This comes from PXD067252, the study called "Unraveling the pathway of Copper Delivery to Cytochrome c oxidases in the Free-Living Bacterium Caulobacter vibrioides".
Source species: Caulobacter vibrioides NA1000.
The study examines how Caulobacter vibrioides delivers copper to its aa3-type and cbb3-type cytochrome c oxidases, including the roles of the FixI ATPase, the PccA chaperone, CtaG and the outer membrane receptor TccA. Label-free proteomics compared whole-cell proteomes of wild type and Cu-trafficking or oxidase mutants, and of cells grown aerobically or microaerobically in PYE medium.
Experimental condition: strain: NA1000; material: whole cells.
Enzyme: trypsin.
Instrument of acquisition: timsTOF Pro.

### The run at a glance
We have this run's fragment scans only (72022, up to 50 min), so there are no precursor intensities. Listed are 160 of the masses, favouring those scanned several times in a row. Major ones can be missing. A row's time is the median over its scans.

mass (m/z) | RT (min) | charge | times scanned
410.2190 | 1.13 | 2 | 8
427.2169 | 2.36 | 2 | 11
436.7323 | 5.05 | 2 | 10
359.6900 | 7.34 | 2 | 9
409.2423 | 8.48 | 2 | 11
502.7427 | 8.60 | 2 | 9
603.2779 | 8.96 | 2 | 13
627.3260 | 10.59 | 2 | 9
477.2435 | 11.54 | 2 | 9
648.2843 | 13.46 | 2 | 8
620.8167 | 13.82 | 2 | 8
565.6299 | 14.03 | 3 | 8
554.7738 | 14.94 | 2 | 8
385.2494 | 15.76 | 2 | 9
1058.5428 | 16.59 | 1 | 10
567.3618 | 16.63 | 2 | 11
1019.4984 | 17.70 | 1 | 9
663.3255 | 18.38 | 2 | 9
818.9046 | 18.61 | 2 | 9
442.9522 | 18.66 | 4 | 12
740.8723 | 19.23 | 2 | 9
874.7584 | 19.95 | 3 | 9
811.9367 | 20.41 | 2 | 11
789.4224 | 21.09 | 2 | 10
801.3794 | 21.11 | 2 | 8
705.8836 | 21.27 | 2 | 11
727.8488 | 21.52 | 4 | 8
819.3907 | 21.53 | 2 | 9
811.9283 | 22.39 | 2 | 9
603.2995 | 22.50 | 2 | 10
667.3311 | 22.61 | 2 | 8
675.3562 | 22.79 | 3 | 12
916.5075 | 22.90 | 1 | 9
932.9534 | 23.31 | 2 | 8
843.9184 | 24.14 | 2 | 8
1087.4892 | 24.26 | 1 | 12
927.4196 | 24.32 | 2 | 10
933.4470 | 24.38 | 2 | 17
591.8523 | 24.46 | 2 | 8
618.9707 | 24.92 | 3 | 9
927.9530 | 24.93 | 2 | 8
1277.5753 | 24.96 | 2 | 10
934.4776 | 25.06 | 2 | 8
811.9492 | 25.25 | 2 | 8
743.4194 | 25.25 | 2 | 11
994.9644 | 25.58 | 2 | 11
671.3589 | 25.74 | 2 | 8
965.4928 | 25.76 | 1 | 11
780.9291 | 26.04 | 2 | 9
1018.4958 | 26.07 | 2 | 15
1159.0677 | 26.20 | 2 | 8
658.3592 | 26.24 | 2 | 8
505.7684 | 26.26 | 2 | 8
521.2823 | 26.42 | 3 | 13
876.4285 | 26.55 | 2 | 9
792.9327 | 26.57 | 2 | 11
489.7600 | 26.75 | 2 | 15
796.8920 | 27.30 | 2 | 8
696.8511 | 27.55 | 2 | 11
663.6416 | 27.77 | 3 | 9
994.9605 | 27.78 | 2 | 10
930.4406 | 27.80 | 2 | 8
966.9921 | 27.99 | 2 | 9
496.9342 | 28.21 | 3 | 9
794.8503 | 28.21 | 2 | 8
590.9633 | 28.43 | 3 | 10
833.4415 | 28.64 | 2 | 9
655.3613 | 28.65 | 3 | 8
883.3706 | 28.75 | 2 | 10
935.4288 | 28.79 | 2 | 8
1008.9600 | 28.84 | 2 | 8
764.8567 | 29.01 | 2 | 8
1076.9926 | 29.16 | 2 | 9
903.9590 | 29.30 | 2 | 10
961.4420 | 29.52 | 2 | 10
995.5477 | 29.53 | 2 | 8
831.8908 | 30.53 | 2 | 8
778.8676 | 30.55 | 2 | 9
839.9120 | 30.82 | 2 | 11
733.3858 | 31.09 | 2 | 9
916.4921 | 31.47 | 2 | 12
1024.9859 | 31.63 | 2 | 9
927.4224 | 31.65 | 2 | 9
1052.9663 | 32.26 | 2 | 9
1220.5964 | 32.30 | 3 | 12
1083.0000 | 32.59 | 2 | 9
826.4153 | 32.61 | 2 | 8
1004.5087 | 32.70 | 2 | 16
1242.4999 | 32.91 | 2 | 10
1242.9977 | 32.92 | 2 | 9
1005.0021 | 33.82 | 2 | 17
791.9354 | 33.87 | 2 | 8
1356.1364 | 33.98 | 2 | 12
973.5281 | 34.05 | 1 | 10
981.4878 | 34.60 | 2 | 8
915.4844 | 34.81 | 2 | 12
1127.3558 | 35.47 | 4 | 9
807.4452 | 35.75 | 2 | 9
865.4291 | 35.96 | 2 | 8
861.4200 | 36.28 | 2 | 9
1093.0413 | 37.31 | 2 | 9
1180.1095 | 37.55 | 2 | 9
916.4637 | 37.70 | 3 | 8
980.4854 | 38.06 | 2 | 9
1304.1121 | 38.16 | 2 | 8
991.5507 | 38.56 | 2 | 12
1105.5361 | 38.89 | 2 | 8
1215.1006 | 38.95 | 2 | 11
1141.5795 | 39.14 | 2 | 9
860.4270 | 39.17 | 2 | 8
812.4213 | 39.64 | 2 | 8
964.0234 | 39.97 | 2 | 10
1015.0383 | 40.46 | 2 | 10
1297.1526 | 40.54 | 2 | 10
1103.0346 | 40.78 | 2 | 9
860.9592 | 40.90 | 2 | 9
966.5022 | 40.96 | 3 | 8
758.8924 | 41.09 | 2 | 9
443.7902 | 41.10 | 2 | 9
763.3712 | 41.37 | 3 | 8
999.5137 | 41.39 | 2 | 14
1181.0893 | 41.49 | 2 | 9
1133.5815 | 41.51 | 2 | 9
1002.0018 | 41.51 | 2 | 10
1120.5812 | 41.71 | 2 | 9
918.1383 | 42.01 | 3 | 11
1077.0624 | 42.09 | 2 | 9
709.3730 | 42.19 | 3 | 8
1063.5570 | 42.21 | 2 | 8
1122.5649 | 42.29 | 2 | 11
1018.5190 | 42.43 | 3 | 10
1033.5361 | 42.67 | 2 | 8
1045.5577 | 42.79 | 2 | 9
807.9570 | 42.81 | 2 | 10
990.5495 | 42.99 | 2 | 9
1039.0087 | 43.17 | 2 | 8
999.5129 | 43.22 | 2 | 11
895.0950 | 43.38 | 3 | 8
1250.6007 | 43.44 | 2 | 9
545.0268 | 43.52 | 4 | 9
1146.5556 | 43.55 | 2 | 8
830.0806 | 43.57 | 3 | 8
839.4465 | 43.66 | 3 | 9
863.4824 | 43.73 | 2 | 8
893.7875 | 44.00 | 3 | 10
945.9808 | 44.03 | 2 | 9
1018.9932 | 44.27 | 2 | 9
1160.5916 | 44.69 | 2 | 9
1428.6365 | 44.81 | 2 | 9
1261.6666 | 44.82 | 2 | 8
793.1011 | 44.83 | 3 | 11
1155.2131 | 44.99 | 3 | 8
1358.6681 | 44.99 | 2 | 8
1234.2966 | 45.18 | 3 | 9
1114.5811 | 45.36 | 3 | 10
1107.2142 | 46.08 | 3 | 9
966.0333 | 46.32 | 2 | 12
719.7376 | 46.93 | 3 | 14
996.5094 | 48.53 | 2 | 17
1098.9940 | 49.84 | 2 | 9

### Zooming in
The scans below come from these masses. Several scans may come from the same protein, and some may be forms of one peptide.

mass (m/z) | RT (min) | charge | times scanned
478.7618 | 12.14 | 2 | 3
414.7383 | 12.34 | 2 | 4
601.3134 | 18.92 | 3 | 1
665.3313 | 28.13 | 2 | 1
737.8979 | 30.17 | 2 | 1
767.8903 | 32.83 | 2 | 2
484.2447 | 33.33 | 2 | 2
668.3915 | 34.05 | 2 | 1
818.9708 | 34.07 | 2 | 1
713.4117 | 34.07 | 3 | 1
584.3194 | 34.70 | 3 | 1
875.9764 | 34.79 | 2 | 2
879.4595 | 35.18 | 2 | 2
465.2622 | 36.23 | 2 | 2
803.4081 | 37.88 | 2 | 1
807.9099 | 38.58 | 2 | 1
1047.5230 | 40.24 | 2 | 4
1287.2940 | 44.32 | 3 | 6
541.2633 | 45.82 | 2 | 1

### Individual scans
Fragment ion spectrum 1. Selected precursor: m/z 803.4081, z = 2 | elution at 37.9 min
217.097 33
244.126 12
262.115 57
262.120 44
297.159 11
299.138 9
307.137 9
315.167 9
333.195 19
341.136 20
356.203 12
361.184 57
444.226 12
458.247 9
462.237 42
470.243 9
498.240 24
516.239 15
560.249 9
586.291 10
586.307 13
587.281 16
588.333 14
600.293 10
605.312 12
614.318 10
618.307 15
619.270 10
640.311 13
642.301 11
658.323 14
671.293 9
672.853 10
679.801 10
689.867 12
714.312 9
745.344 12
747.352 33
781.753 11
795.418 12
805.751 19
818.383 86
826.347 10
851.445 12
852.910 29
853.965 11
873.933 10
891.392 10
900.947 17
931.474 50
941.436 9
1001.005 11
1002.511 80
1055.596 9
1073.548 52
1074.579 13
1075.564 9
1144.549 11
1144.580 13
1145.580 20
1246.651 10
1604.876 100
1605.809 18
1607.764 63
Suggested sequence: FNVTAAALAEENDLK
ID confidence: secure, 99%
Peak annotations: 262.120 = b2, 297.159 = int. NVT-H2O, 315.167 = int. NVT, 333.195 = a3, 361.184 = b3, 444.226 = b4-H2O, 462.237 = b4, 516.239 = b5-NH3, 586.291 = b6-H2O, 587.281 = b6-NH3, 600.293 = y5-H2O, 614.318 = y12-H2O++, 618.307 = y5, 658.323 = b7-NH3, 672.853 = y13++, 747.352 = y6, 818.383 = y7, 931.474 = y8, 1002.511 = y9, 1073.548 = y10, 1144.580 = y11, 1605.809 = p

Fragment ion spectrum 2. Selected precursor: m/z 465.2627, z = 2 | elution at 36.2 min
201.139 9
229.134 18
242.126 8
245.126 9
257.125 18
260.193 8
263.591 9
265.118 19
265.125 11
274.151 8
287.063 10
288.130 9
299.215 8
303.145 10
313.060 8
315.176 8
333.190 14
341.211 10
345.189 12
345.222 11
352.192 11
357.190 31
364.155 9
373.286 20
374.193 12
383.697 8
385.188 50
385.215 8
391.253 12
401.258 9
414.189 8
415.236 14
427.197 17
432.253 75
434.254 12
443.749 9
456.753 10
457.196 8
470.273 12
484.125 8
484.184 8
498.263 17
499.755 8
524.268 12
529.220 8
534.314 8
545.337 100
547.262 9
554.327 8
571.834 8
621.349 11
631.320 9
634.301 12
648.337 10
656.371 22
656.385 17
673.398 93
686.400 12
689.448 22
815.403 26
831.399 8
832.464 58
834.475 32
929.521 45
Suggested sequence: no confident match

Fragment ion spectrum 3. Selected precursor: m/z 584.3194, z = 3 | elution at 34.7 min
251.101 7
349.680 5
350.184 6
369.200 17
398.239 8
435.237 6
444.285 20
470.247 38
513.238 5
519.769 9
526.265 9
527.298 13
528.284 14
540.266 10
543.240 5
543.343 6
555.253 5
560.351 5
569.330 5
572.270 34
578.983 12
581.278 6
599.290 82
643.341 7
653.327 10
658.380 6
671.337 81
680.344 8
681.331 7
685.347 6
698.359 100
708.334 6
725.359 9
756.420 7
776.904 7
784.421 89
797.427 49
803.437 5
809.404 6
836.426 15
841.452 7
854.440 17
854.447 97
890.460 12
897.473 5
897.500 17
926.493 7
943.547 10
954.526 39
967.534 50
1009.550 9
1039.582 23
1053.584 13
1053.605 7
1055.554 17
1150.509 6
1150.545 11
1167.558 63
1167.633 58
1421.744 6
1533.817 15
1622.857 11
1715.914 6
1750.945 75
Suggested sequence: KAEGADVLIGVVETHGR
ID confidence: secure, 99%
Peak annotations: 349.680 = y6++, 369.200 = y3, 470.247 = y4, 527.298 = b11++, 572.270 = b6, 581.278 = y5-H2O, 599.290 = y5, 643.341 = a7, 653.327 = b7-H2O, 671.337 = b7, 680.344 = y6-H2O, 681.331 = y6-NH3, 698.359 = y6, 756.420 = a8, 784.421 = b8, 797.427 = y7, 854.447 = y8, 897.500 = b9, 954.526 = b10, 967.534 = y9, 1053.584 = b11, 1533.817 = y15-H2O, 1622.857 = y16, 1750.945 = p

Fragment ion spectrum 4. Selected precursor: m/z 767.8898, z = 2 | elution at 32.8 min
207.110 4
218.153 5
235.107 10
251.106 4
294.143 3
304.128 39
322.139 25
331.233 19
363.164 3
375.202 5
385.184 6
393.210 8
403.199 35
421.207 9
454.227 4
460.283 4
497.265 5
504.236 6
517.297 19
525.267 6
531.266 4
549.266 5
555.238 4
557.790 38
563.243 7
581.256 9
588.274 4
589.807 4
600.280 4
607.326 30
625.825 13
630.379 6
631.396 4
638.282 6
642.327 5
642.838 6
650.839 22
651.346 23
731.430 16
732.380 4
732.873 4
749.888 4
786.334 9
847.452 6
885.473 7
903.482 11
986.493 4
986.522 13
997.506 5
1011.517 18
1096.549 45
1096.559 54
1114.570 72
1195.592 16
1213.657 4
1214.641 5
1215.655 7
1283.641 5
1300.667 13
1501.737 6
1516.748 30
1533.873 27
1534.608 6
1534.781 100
Suggested sequence: AYSVQT(-18.01)GDTLGEIAK
ID confidence: favoured, 80%
Other contenders: AYSVQTGD(-18.01)TLGEIAK, outside chance, 10%
Peak annotations for the first candidate: 207.110 = a2, 218.153 = y2, 235.107 = b2, 294.143 = a3, 304.128 = b3-H2O, 322.139 = b3, 331.233 = y3, 393.210 = a4, 403.199 = b4-H2O, 421.207 = b4, 460.283 = y4, 517.297 = y5, 549.266 = b5, 557.790 = y11++, 607.326 = y12++, 630.379 = y6, 642.327 = y13-NH3++, 650.839 = y13++, 651.346 = y13++ M+1, 731.430 = y7, 732.380 = y14++, 786.334 = b8-H2O, 885.473 = y9-H2O, 903.482 = y9, 986.522 = y10, 1096.559 = y11-H2O, 1114.570 = y11, 1213.657 = y12, 1283.641 = y13-NH3, 1300.667 = y13, 1534.781 = p

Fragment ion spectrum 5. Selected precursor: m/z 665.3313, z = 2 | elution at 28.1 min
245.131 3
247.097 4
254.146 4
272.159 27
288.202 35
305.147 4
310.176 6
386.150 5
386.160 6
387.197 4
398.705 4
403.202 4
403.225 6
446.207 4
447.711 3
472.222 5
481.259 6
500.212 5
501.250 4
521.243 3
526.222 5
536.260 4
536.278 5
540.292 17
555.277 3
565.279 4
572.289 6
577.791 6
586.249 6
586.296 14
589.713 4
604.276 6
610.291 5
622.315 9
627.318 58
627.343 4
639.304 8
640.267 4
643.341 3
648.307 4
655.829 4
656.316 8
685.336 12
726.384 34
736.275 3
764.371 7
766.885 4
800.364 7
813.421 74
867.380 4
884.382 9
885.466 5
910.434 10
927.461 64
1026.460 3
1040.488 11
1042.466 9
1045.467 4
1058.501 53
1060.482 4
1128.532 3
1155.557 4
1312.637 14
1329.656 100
Suggested sequence: SALMNSVSHDLR
ID confidence: secure, 99%
Peak annotations: 245.131 = int. LM, 254.146 = b3-H2O, 272.159 = b3, 288.202 = y2, 398.705 = y7-NH3++, 403.202 = b4, 403.225 = y3, 446.207 = int. LMNS, 500.212 = b5-NH3, 521.243 = y9-NH3++, 540.292 = y4, 577.791 = y10-NH3++, 586.296 = y10++, 604.276 = b6, 610.291 = y5-NH3, 627.318 = y5, 656.316 = p-H2O++, 685.336 = b7-H2O, 726.384 = y6, 813.421 = y7, 910.434 = y8-NH3, 927.461 = y8, 1040.488 = y9-H2O, 1042.466 = b10, 1058.501 = y9, 1155.557 = b11, 1329.656 = p

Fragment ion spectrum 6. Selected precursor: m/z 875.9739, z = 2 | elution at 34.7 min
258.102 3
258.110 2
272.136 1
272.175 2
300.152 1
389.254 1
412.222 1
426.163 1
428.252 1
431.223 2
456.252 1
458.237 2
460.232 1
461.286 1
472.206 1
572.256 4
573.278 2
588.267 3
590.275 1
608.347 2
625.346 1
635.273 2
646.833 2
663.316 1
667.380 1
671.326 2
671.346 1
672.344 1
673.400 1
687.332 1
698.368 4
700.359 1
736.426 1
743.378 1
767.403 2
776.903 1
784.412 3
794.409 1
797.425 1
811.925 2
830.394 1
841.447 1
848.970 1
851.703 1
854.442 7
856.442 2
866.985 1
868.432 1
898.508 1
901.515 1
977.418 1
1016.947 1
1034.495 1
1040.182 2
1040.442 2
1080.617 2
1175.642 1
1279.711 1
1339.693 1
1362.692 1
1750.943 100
Same neutral mass as scan 3, in a different charge state and at about the same time. Recurring here: scan 3's b7, b8, y6, y7 and y8.
Suggested sequence: KAEGADVLIGVVETHGR
ID confidence: probable, 90%
Peak annotations: 671.326 = b7, 698.368 = y6, 767.403 = b8-NH3, 784.412 = b8, 797.425 = y7, 811.925 = y16++, 854.442 = y8, 866.985 = p-H2O++, 1080.617 = y10, 1750.943 = p

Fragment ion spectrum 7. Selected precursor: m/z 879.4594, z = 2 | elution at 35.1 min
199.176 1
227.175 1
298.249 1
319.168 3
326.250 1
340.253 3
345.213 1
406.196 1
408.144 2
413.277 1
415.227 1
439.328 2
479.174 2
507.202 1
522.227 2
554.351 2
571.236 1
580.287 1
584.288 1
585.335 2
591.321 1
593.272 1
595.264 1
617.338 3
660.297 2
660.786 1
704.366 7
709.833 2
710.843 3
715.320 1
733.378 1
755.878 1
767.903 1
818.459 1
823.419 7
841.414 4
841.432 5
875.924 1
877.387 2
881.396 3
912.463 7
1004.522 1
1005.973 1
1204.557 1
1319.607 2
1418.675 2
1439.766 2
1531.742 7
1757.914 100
Suggested sequence: ILLVDEYAHSNAIGSR
ID confidence: secure, 99%
Peak annotations: 227.175 = b2, 319.168 = y3, 340.253 = b3, 415.227 = y4-NH3, 439.328 = b4, 479.174 = int. DEYA, 554.351 = b5, 617.338 = y6, 660.297 = y12++, 704.366 = y7, 709.833 = y13++, 823.419 = y8-H2O, 841.432 = y8, 912.463 = y9, 1204.557 = y11, 1319.607 = y12, 1418.675 = y13, 1439.766 = b13, 1531.742 = y14, 1757.914 = p

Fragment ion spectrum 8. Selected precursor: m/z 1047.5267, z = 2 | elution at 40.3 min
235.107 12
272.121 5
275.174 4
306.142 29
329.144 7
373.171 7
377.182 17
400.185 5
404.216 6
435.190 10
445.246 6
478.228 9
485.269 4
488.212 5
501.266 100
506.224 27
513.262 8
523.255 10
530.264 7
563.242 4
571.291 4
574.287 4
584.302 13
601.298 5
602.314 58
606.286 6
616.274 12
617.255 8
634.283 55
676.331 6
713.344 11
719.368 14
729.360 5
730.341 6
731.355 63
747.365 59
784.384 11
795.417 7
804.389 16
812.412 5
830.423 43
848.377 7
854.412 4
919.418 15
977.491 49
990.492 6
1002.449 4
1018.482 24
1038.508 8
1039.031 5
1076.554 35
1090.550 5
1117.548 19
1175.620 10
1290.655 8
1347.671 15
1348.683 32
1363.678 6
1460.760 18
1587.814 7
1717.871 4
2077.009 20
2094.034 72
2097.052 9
Suggested sequence: AYAAEQLGDVVFVETPEAGK
ID confidence: secure, 99%
Peak annotations: 235.107 = b2, 272.121 = int. AAE, 275.174 = y3, 306.142 = b3, 329.144 = int. AEQ, 377.182 = b4, 404.216 = y4, 478.228 = a5, 488.212 = b5-H2O, 501.266 = y5, 506.224 = b5, 530.264 = y10-NH3++, 584.302 = y6-H2O, 602.314 = y6, 606.286 = a6, 616.274 = b6-H2O, 617.255 = b6-NH3, 634.283 = b6, 713.344 = y7-H2O, 719.368 = a7, 729.360 = b7-H2O, 730.341 = b7-NH3, 731.355 = y7, 747.365 = b7, 804.389 = b8, 812.412 = y8-H2O, 830.423 = y8, 919.418 = b9, 977.491 = y9, 990.492 = a10, 1018.482 = b10, 1038.508 = p-H2O++, 1076.554 = y10, 1117.548 = b11, 1175.620 = y11, 1290.655 = y12, 1347.671 = y13, 1363.678 = b13, 1460.760 = y14, 1717.871 = y16, 2094.034 = p

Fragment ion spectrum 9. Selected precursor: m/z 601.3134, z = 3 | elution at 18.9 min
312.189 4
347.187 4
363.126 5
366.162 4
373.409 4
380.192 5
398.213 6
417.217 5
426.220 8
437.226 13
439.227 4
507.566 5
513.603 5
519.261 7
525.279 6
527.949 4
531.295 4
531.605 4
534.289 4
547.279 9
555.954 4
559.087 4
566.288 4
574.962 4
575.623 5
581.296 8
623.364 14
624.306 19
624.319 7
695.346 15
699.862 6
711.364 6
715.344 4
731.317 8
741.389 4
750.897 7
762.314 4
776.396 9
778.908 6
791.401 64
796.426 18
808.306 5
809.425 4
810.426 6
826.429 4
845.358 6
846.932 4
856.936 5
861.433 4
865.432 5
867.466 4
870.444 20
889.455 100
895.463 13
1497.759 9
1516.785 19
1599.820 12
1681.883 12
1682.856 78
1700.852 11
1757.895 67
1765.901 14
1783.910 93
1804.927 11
Suggested sequence: TT(-18.01)TTTRPATPPANTYAR
ID confidence: outside chance, 15%
Other contenders: T(-18.01)TTTTRPATPPANTYAR, outside chance, 15%
Peak annotations for the first candidate: 380.192 = int. PPAN, 581.296 = b12-NH3++, 624.306 = y5, 695.346 = y6, 699.862 = y13-NH3++, 741.389 = b7, 809.425 = y15++, 889.455 = y8, 895.463 = b9-H2O, 1516.785 = y14, 1599.820 = y15-H2O, 1682.856 = y16-H2O, 1700.852 = y16

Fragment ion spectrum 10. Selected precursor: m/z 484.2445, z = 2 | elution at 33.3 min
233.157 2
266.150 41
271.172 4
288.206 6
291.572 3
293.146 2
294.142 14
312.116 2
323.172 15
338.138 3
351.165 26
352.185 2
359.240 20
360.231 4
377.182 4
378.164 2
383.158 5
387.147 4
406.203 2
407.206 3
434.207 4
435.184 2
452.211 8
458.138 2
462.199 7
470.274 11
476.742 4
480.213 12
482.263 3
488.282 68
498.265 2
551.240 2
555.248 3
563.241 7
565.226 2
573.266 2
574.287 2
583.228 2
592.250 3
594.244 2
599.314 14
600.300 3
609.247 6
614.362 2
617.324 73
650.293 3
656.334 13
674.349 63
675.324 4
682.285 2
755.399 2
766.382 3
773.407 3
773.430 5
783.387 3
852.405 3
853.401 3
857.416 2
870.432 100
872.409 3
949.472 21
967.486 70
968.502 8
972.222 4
Suggested sequence: TSYDAAAIR
ID confidence: favoured, 80%
Peak annotations: 271.172 = y2-NH3, 288.206 = y2, 359.240 = y3, 599.314 = y6-NH3, 609.247 = b6, 967.486 = p

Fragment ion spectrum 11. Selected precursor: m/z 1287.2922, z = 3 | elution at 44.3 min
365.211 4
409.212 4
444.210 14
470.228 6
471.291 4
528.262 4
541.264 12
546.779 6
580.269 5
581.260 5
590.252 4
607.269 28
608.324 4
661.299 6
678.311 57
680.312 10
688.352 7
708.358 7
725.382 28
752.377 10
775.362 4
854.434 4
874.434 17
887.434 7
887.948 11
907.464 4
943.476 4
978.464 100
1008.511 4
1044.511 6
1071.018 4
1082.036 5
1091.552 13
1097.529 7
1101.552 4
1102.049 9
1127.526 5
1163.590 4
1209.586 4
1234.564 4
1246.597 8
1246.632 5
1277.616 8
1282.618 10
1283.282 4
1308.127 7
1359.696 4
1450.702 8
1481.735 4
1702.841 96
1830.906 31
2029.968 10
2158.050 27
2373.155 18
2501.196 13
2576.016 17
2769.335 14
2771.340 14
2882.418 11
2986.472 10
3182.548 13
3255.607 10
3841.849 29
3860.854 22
Suggested sequence: AASDVYAPVSGEVIEGNGELAGAPETVNALPESGGWFAK
ID confidence: probable, 90%
Peak annotations: 365.211 = y3, 444.210 = b5, 470.228 = int. PVSGE, 541.264 = int. PETVN, 607.269 = b6, 608.324 = y5, 678.311 = b7, 688.352 = y13++, 752.377 = y7, 775.362 = b8, 874.434 = b9, 887.434 = y17++, 978.464 = y9, 1091.552 = y10, 1246.597 = b13, 1359.696 = b14, 1702.841 = y16, 1830.906 = y18, 2029.968 = b21, 2158.050 = b23, 2501.196 = y25, 2769.335 = b29, 2882.418 = b30, 2986.472 = y30, 3182.548 = y32

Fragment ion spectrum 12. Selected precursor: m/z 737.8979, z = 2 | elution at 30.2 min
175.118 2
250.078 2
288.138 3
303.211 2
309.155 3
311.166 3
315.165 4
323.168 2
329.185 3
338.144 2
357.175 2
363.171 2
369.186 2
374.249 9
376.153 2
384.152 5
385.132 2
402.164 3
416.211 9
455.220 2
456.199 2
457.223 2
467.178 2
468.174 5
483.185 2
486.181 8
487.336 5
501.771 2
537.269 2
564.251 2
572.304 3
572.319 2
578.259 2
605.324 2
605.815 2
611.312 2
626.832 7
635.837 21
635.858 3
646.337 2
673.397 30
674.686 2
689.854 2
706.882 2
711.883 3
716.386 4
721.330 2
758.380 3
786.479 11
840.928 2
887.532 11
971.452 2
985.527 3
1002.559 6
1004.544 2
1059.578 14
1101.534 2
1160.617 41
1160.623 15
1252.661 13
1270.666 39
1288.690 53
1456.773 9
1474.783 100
Suggested sequence: SVQTGDTLGEIAKR
ID confidence: secure, 99%
Peak annotations: 175.118 = y1, 303.211 = y2, 315.165 = b3, 374.249 = y3, 416.211 = b4, 455.220 = b5-H2O, 487.336 = y4, 572.304 = y11-NH3++, 635.837 = y12-H2O++, 673.397 = y6, 786.479 = y7, 887.532 = y8, 985.527 = y9-NH3, 1002.559 = y9, 1059.578 = y10, 1101.534 = b11, 1160.623 = y11, 1270.666 = y12-H2O, 1288.690 = y12, 1474.783 = p

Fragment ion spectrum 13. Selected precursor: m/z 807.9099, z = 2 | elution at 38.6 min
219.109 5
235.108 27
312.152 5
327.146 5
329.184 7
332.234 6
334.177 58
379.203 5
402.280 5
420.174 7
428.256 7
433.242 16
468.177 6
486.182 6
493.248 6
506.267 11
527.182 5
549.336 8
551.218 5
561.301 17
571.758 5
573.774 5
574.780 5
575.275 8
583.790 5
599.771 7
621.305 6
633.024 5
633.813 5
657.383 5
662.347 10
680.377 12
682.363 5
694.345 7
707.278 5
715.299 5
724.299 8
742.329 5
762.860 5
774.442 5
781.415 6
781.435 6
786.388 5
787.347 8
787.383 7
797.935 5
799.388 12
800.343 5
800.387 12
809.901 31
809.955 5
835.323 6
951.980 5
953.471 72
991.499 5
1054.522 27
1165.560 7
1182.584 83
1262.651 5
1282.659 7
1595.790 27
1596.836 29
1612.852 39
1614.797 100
Suggested sequence: AYVVQTGDTMFAIAK
ID confidence: secure, 99%
Peak annotations: 235.108 = b2, 334.177 = b3, 433.242 = b4, 549.336 = y5, 561.301 = b5, 662.347 = b6, 680.377 = y6, 781.435 = y7, 799.388 = p-NH3++, 953.471 = y9, 1054.522 = y10, 1165.560 = y11-NH3, 1182.584 = y11

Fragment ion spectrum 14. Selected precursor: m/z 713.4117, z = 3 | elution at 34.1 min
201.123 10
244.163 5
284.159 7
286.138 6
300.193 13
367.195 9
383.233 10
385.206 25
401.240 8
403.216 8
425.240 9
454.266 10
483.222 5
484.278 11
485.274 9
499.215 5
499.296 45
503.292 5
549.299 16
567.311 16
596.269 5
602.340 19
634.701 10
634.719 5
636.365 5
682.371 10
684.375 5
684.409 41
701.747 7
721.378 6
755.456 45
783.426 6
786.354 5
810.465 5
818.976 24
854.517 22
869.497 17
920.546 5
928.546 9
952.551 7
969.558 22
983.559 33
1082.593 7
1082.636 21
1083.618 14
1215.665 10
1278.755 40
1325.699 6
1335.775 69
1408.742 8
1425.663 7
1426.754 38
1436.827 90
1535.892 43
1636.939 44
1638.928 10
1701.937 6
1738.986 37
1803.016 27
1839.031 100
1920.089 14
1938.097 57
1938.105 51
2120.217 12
Suggested sequence: TVVTTTVTGPVVEVAGKPQVR
ID confidence: secure, 99%
Peak annotations: 201.123 = b2, 300.193 = b3, 383.233 = b4-H2O, 401.240 = b4, 425.240 = int. PVVE, 484.278 = b5-H2O, 499.296 = y4, 684.409 = y6, 755.456 = y7, 810.465 = y16-NH3++, 818.976 = y16++, 854.517 = y8, 869.497 = y17++, 969.558 = y19++, 983.559 = y9, 1082.636 = y10, 1278.755 = y12, 1335.775 = y13, 1436.827 = y14, 1535.892 = y15, 1636.939 = y16, 1839.031 = y18, 1920.089 = y19-H2O, 1938.105 = y19

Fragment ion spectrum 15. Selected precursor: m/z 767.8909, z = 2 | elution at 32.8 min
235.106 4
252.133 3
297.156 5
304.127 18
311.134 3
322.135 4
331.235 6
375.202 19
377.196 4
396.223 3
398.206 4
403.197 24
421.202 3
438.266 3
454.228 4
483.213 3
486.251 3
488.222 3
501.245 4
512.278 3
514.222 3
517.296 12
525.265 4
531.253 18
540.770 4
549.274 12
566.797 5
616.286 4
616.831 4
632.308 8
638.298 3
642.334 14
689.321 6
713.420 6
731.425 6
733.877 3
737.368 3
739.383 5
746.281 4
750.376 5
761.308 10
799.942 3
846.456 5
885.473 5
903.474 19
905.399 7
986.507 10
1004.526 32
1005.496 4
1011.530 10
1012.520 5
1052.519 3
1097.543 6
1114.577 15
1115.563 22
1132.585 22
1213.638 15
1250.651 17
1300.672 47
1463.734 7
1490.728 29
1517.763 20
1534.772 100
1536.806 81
Suggested sequence: no reliable match

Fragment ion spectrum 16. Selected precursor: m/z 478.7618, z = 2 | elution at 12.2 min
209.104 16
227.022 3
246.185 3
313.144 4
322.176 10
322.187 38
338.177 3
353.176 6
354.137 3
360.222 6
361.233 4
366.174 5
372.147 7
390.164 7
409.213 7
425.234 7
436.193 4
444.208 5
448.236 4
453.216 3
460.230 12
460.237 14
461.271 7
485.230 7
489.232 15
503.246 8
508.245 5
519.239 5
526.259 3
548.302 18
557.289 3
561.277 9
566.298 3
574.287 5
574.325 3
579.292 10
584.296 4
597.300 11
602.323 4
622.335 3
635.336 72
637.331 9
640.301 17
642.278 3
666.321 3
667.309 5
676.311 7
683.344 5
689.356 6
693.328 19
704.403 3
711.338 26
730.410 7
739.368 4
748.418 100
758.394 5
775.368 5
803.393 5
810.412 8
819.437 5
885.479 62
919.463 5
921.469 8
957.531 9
Suggested sequence: AHLSSTNVK
ID confidence: secure, 99%
Peak annotations: 209.104 = b2, 246.185 = y2, 322.187 = b3, 360.222 = y3, 390.164 = int. SSTN, 409.213 = b4, 461.271 = y4, 548.302 = y5, 579.292 = b6-H2O, 597.300 = b6, 635.336 = y6, 683.344 = a7, 693.328 = b7-H2O, 711.338 = b7, 730.410 = y7-H2O, 748.418 = y7, 810.412 = b8, 885.479 = y8

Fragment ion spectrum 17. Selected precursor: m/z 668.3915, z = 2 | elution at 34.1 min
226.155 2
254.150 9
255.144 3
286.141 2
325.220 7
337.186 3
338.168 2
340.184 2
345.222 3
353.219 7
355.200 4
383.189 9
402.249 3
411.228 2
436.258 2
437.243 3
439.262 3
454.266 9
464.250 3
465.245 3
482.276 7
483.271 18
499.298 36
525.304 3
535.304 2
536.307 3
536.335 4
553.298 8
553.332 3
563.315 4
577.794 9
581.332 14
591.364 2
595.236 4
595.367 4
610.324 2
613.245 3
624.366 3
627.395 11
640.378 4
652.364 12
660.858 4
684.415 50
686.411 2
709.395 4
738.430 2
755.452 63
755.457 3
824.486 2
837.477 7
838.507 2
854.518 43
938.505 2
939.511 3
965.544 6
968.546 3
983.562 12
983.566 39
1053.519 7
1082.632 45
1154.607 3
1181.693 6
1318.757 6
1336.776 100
Against scan 14, this peptide measures about 802.44 Da lighter. The peaks in common include that scan's y4, y6, y7, y8, y9 and y10.
Suggested sequence: GPVVEVAGKPQVR
ID confidence: secure, 99%
Peak annotations: 226.155 = a3, 254.150 = b3, 353.219 = b4, 402.249 = y3, 464.250 = b5-H2O, 482.276 = y4-NH3, 499.298 = y4, 553.332 = a6, 563.315 = b6-H2O, 581.332 = b6, 627.395 = y5, 652.364 = b7, 684.415 = y6, 709.395 = b8, 738.430 = y7-NH3, 755.452 = y7, 837.477 = b9, 854.518 = y8, 965.544 = y9-H2O, 983.562 = y9, 1082.632 = y10, 1181.693 = y11

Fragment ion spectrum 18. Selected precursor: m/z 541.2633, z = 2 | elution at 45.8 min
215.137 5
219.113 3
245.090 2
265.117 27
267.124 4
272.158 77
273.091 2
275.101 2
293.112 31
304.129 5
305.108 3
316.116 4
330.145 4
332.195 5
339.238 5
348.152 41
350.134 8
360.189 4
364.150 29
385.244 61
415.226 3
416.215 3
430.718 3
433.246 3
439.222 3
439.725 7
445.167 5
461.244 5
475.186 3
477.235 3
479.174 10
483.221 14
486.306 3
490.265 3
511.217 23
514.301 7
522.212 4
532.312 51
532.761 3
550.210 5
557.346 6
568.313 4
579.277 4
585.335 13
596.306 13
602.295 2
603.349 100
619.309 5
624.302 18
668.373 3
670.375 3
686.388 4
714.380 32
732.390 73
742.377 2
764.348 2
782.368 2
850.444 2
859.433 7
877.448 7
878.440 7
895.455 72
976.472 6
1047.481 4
Suggested sequence: DAYEAFLGT(-18.01)L
ID confidence: probable, 85%
Peak annotations: 215.137 = y2, 219.113 = int. AF, 265.117 = int. YE-CO, 272.158 = y3, 275.101 = int. YE-H2O, 293.112 = int. YE, 330.145 = int. EAF-H2O, 332.195 = int. AFL, 348.152 = int. EAF, 350.134 = b3, 364.150 = int. AYE, 385.244 = y4, 479.174 = b4, 511.217 = int. YEAF, 514.301 = y5-H2O, 532.312 = y5, 550.210 = b5, 585.335 = y6-H2O, 603.349 = y6, 714.380 = y7-H2O, 732.390 = y7, 877.448 = y8-H2O, 895.455 = y8

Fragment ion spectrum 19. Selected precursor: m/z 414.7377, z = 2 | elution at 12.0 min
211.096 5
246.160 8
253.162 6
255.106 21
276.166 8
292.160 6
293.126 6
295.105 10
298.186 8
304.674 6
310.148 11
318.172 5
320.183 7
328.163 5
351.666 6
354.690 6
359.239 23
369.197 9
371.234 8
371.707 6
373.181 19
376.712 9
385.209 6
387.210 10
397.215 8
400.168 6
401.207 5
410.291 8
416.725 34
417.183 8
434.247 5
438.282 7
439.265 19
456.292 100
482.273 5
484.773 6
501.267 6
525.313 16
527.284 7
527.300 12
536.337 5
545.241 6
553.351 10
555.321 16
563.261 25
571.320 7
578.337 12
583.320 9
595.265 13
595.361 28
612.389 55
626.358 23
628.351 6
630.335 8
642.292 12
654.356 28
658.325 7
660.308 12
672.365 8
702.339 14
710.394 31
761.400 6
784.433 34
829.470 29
Suggested sequence: TDRPLAR
ID confidence: probable, 95%
Peak annotations: 246.160 = y2, 292.160 = b5++, 298.186 = y5-NH3++, 359.239 = y3, 373.181 = b3, 438.282 = y4-H2O, 439.265 = y4-NH3, 456.292 = y4, 482.273 = int. DRPL, 555.321 = a5, 583.320 = b5, 595.361 = y5-NH3, 612.389 = y5, 626.358 = a6, 654.356 = b6, 710.394 = y6-NH3

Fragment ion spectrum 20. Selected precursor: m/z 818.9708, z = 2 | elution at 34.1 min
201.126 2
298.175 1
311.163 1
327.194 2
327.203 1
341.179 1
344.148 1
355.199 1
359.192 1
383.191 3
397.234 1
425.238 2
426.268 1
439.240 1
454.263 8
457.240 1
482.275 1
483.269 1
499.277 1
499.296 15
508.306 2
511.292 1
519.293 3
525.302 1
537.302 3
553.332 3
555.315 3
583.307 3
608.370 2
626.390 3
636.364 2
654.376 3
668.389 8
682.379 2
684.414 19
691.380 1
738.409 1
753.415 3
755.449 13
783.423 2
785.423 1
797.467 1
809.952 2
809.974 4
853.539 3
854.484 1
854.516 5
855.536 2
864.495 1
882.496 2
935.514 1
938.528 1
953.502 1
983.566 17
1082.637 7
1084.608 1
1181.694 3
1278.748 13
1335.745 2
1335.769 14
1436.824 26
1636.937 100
Relative to scan 17, the neutral mass is about 301.16 Da heavier. Recurring here: that scan's y4, y6, y7, y8, y9, y10 and y11. Shifted by that mass: scan 17's b3 to 555.315 (b6 here), b4 to 654.376 (b7 here), b6 to 882.496 (b9 here).
Suggested sequence: TVTGPVVEVAGKPQVR
ID confidence: secure, 99%
Peak annotations: 201.126 = b2, 341.179 = b4-H2O, 355.199 = int. VTGP, 359.192 = b4, 425.238 = int. PVVE, 482.275 = y4-NH3, 499.296 = y4, 537.302 = b6-H2O, 555.315 = b6, 626.390 = a7, 636.364 = b7-H2O, 654.376 = b7, 668.389 = y13++, 682.379 = b14++, 684.414 = y6, 755.449 = y7, 783.423 = b8, 809.974 = p-H2O++, 854.516 = y8, 882.496 = b9, 935.514 = b10-H2O, 983.566 = y9, 1082.637 = y10, 1181.694 = y11, 1278.748 = y12, 1335.769 = y13, 1436.824 = y14, 1636.937 = p

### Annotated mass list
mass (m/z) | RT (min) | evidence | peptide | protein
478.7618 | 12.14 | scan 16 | AHLSSTNVK | dipM
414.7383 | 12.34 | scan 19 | TDRPLAR | kdpD
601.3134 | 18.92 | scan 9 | TT(-18.01)TTTRPATPPANTYAR (only a guess) | dipM, if the peptide is right
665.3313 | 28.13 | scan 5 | SALMNSVSHDLR | kdpD
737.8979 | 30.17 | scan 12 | SVQTGDTLGEIAKR | dipM
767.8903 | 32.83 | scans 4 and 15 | AYSVQT(-18.01)GDTLGEIAK (site uncertain) | dipM
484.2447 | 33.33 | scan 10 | TSYDAAAIR (uncertain) | Competence protein CoiA-like family protein (A0A258D798), if the peptide is right
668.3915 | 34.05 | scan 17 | GPVVEVAGKPQVR | dipM
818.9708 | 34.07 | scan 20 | TVTGPVVEVAGKPQVR | dipM
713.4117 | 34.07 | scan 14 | TVVTTTVTGPVVEVAGKPQVR | dipM
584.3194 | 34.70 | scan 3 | KAEGADVLIGVVETHGR | kdpD
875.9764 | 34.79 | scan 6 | KAEGADVLIGVVETHGR | kdpD
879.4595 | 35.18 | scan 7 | ILLVDEYAHSNAIGSR | kdpD
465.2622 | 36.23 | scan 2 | unlabelled | -
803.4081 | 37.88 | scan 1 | FNVTAAALAEENDLK | dipM
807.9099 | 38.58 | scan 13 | AYVVQTGDTMFAIAK | dipM
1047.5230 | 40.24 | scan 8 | AYAAEQLGDVVFVETPEAGK | gcvH
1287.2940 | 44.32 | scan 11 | AASDVYAPVSGEVIEGNGELAGAPETVNALPESGGWFAK | gcvH
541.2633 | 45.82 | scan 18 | DAYEAFLGT(-18.01)L | gcvH

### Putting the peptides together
- Scans 1, 4, 12, 13, 14, 16, 17 and 20: 8 peptides of Cell division protein DipM (dipM, A0A0H3C9Q9). These scans cover residues 103-123, 172-186, 188-202, 346-361 and 551-559 of its 609 residues. Scan 9 may belong here too.
- Scans 3, 5, 6, 7 and 19: 4 peptides of histidine kinase (kdpD, A0A0H3C8H5). These scans cover residues 50-66, 106-121, 291-297 and 662-673 of its 892 residues.
- Scans 8, 11 and 18: 3 peptides of Glycine cleavage system H protein (gcvH, B8H4V5). These scans cover residues 23-42, 58-96 and 112-121 of its 121 residues.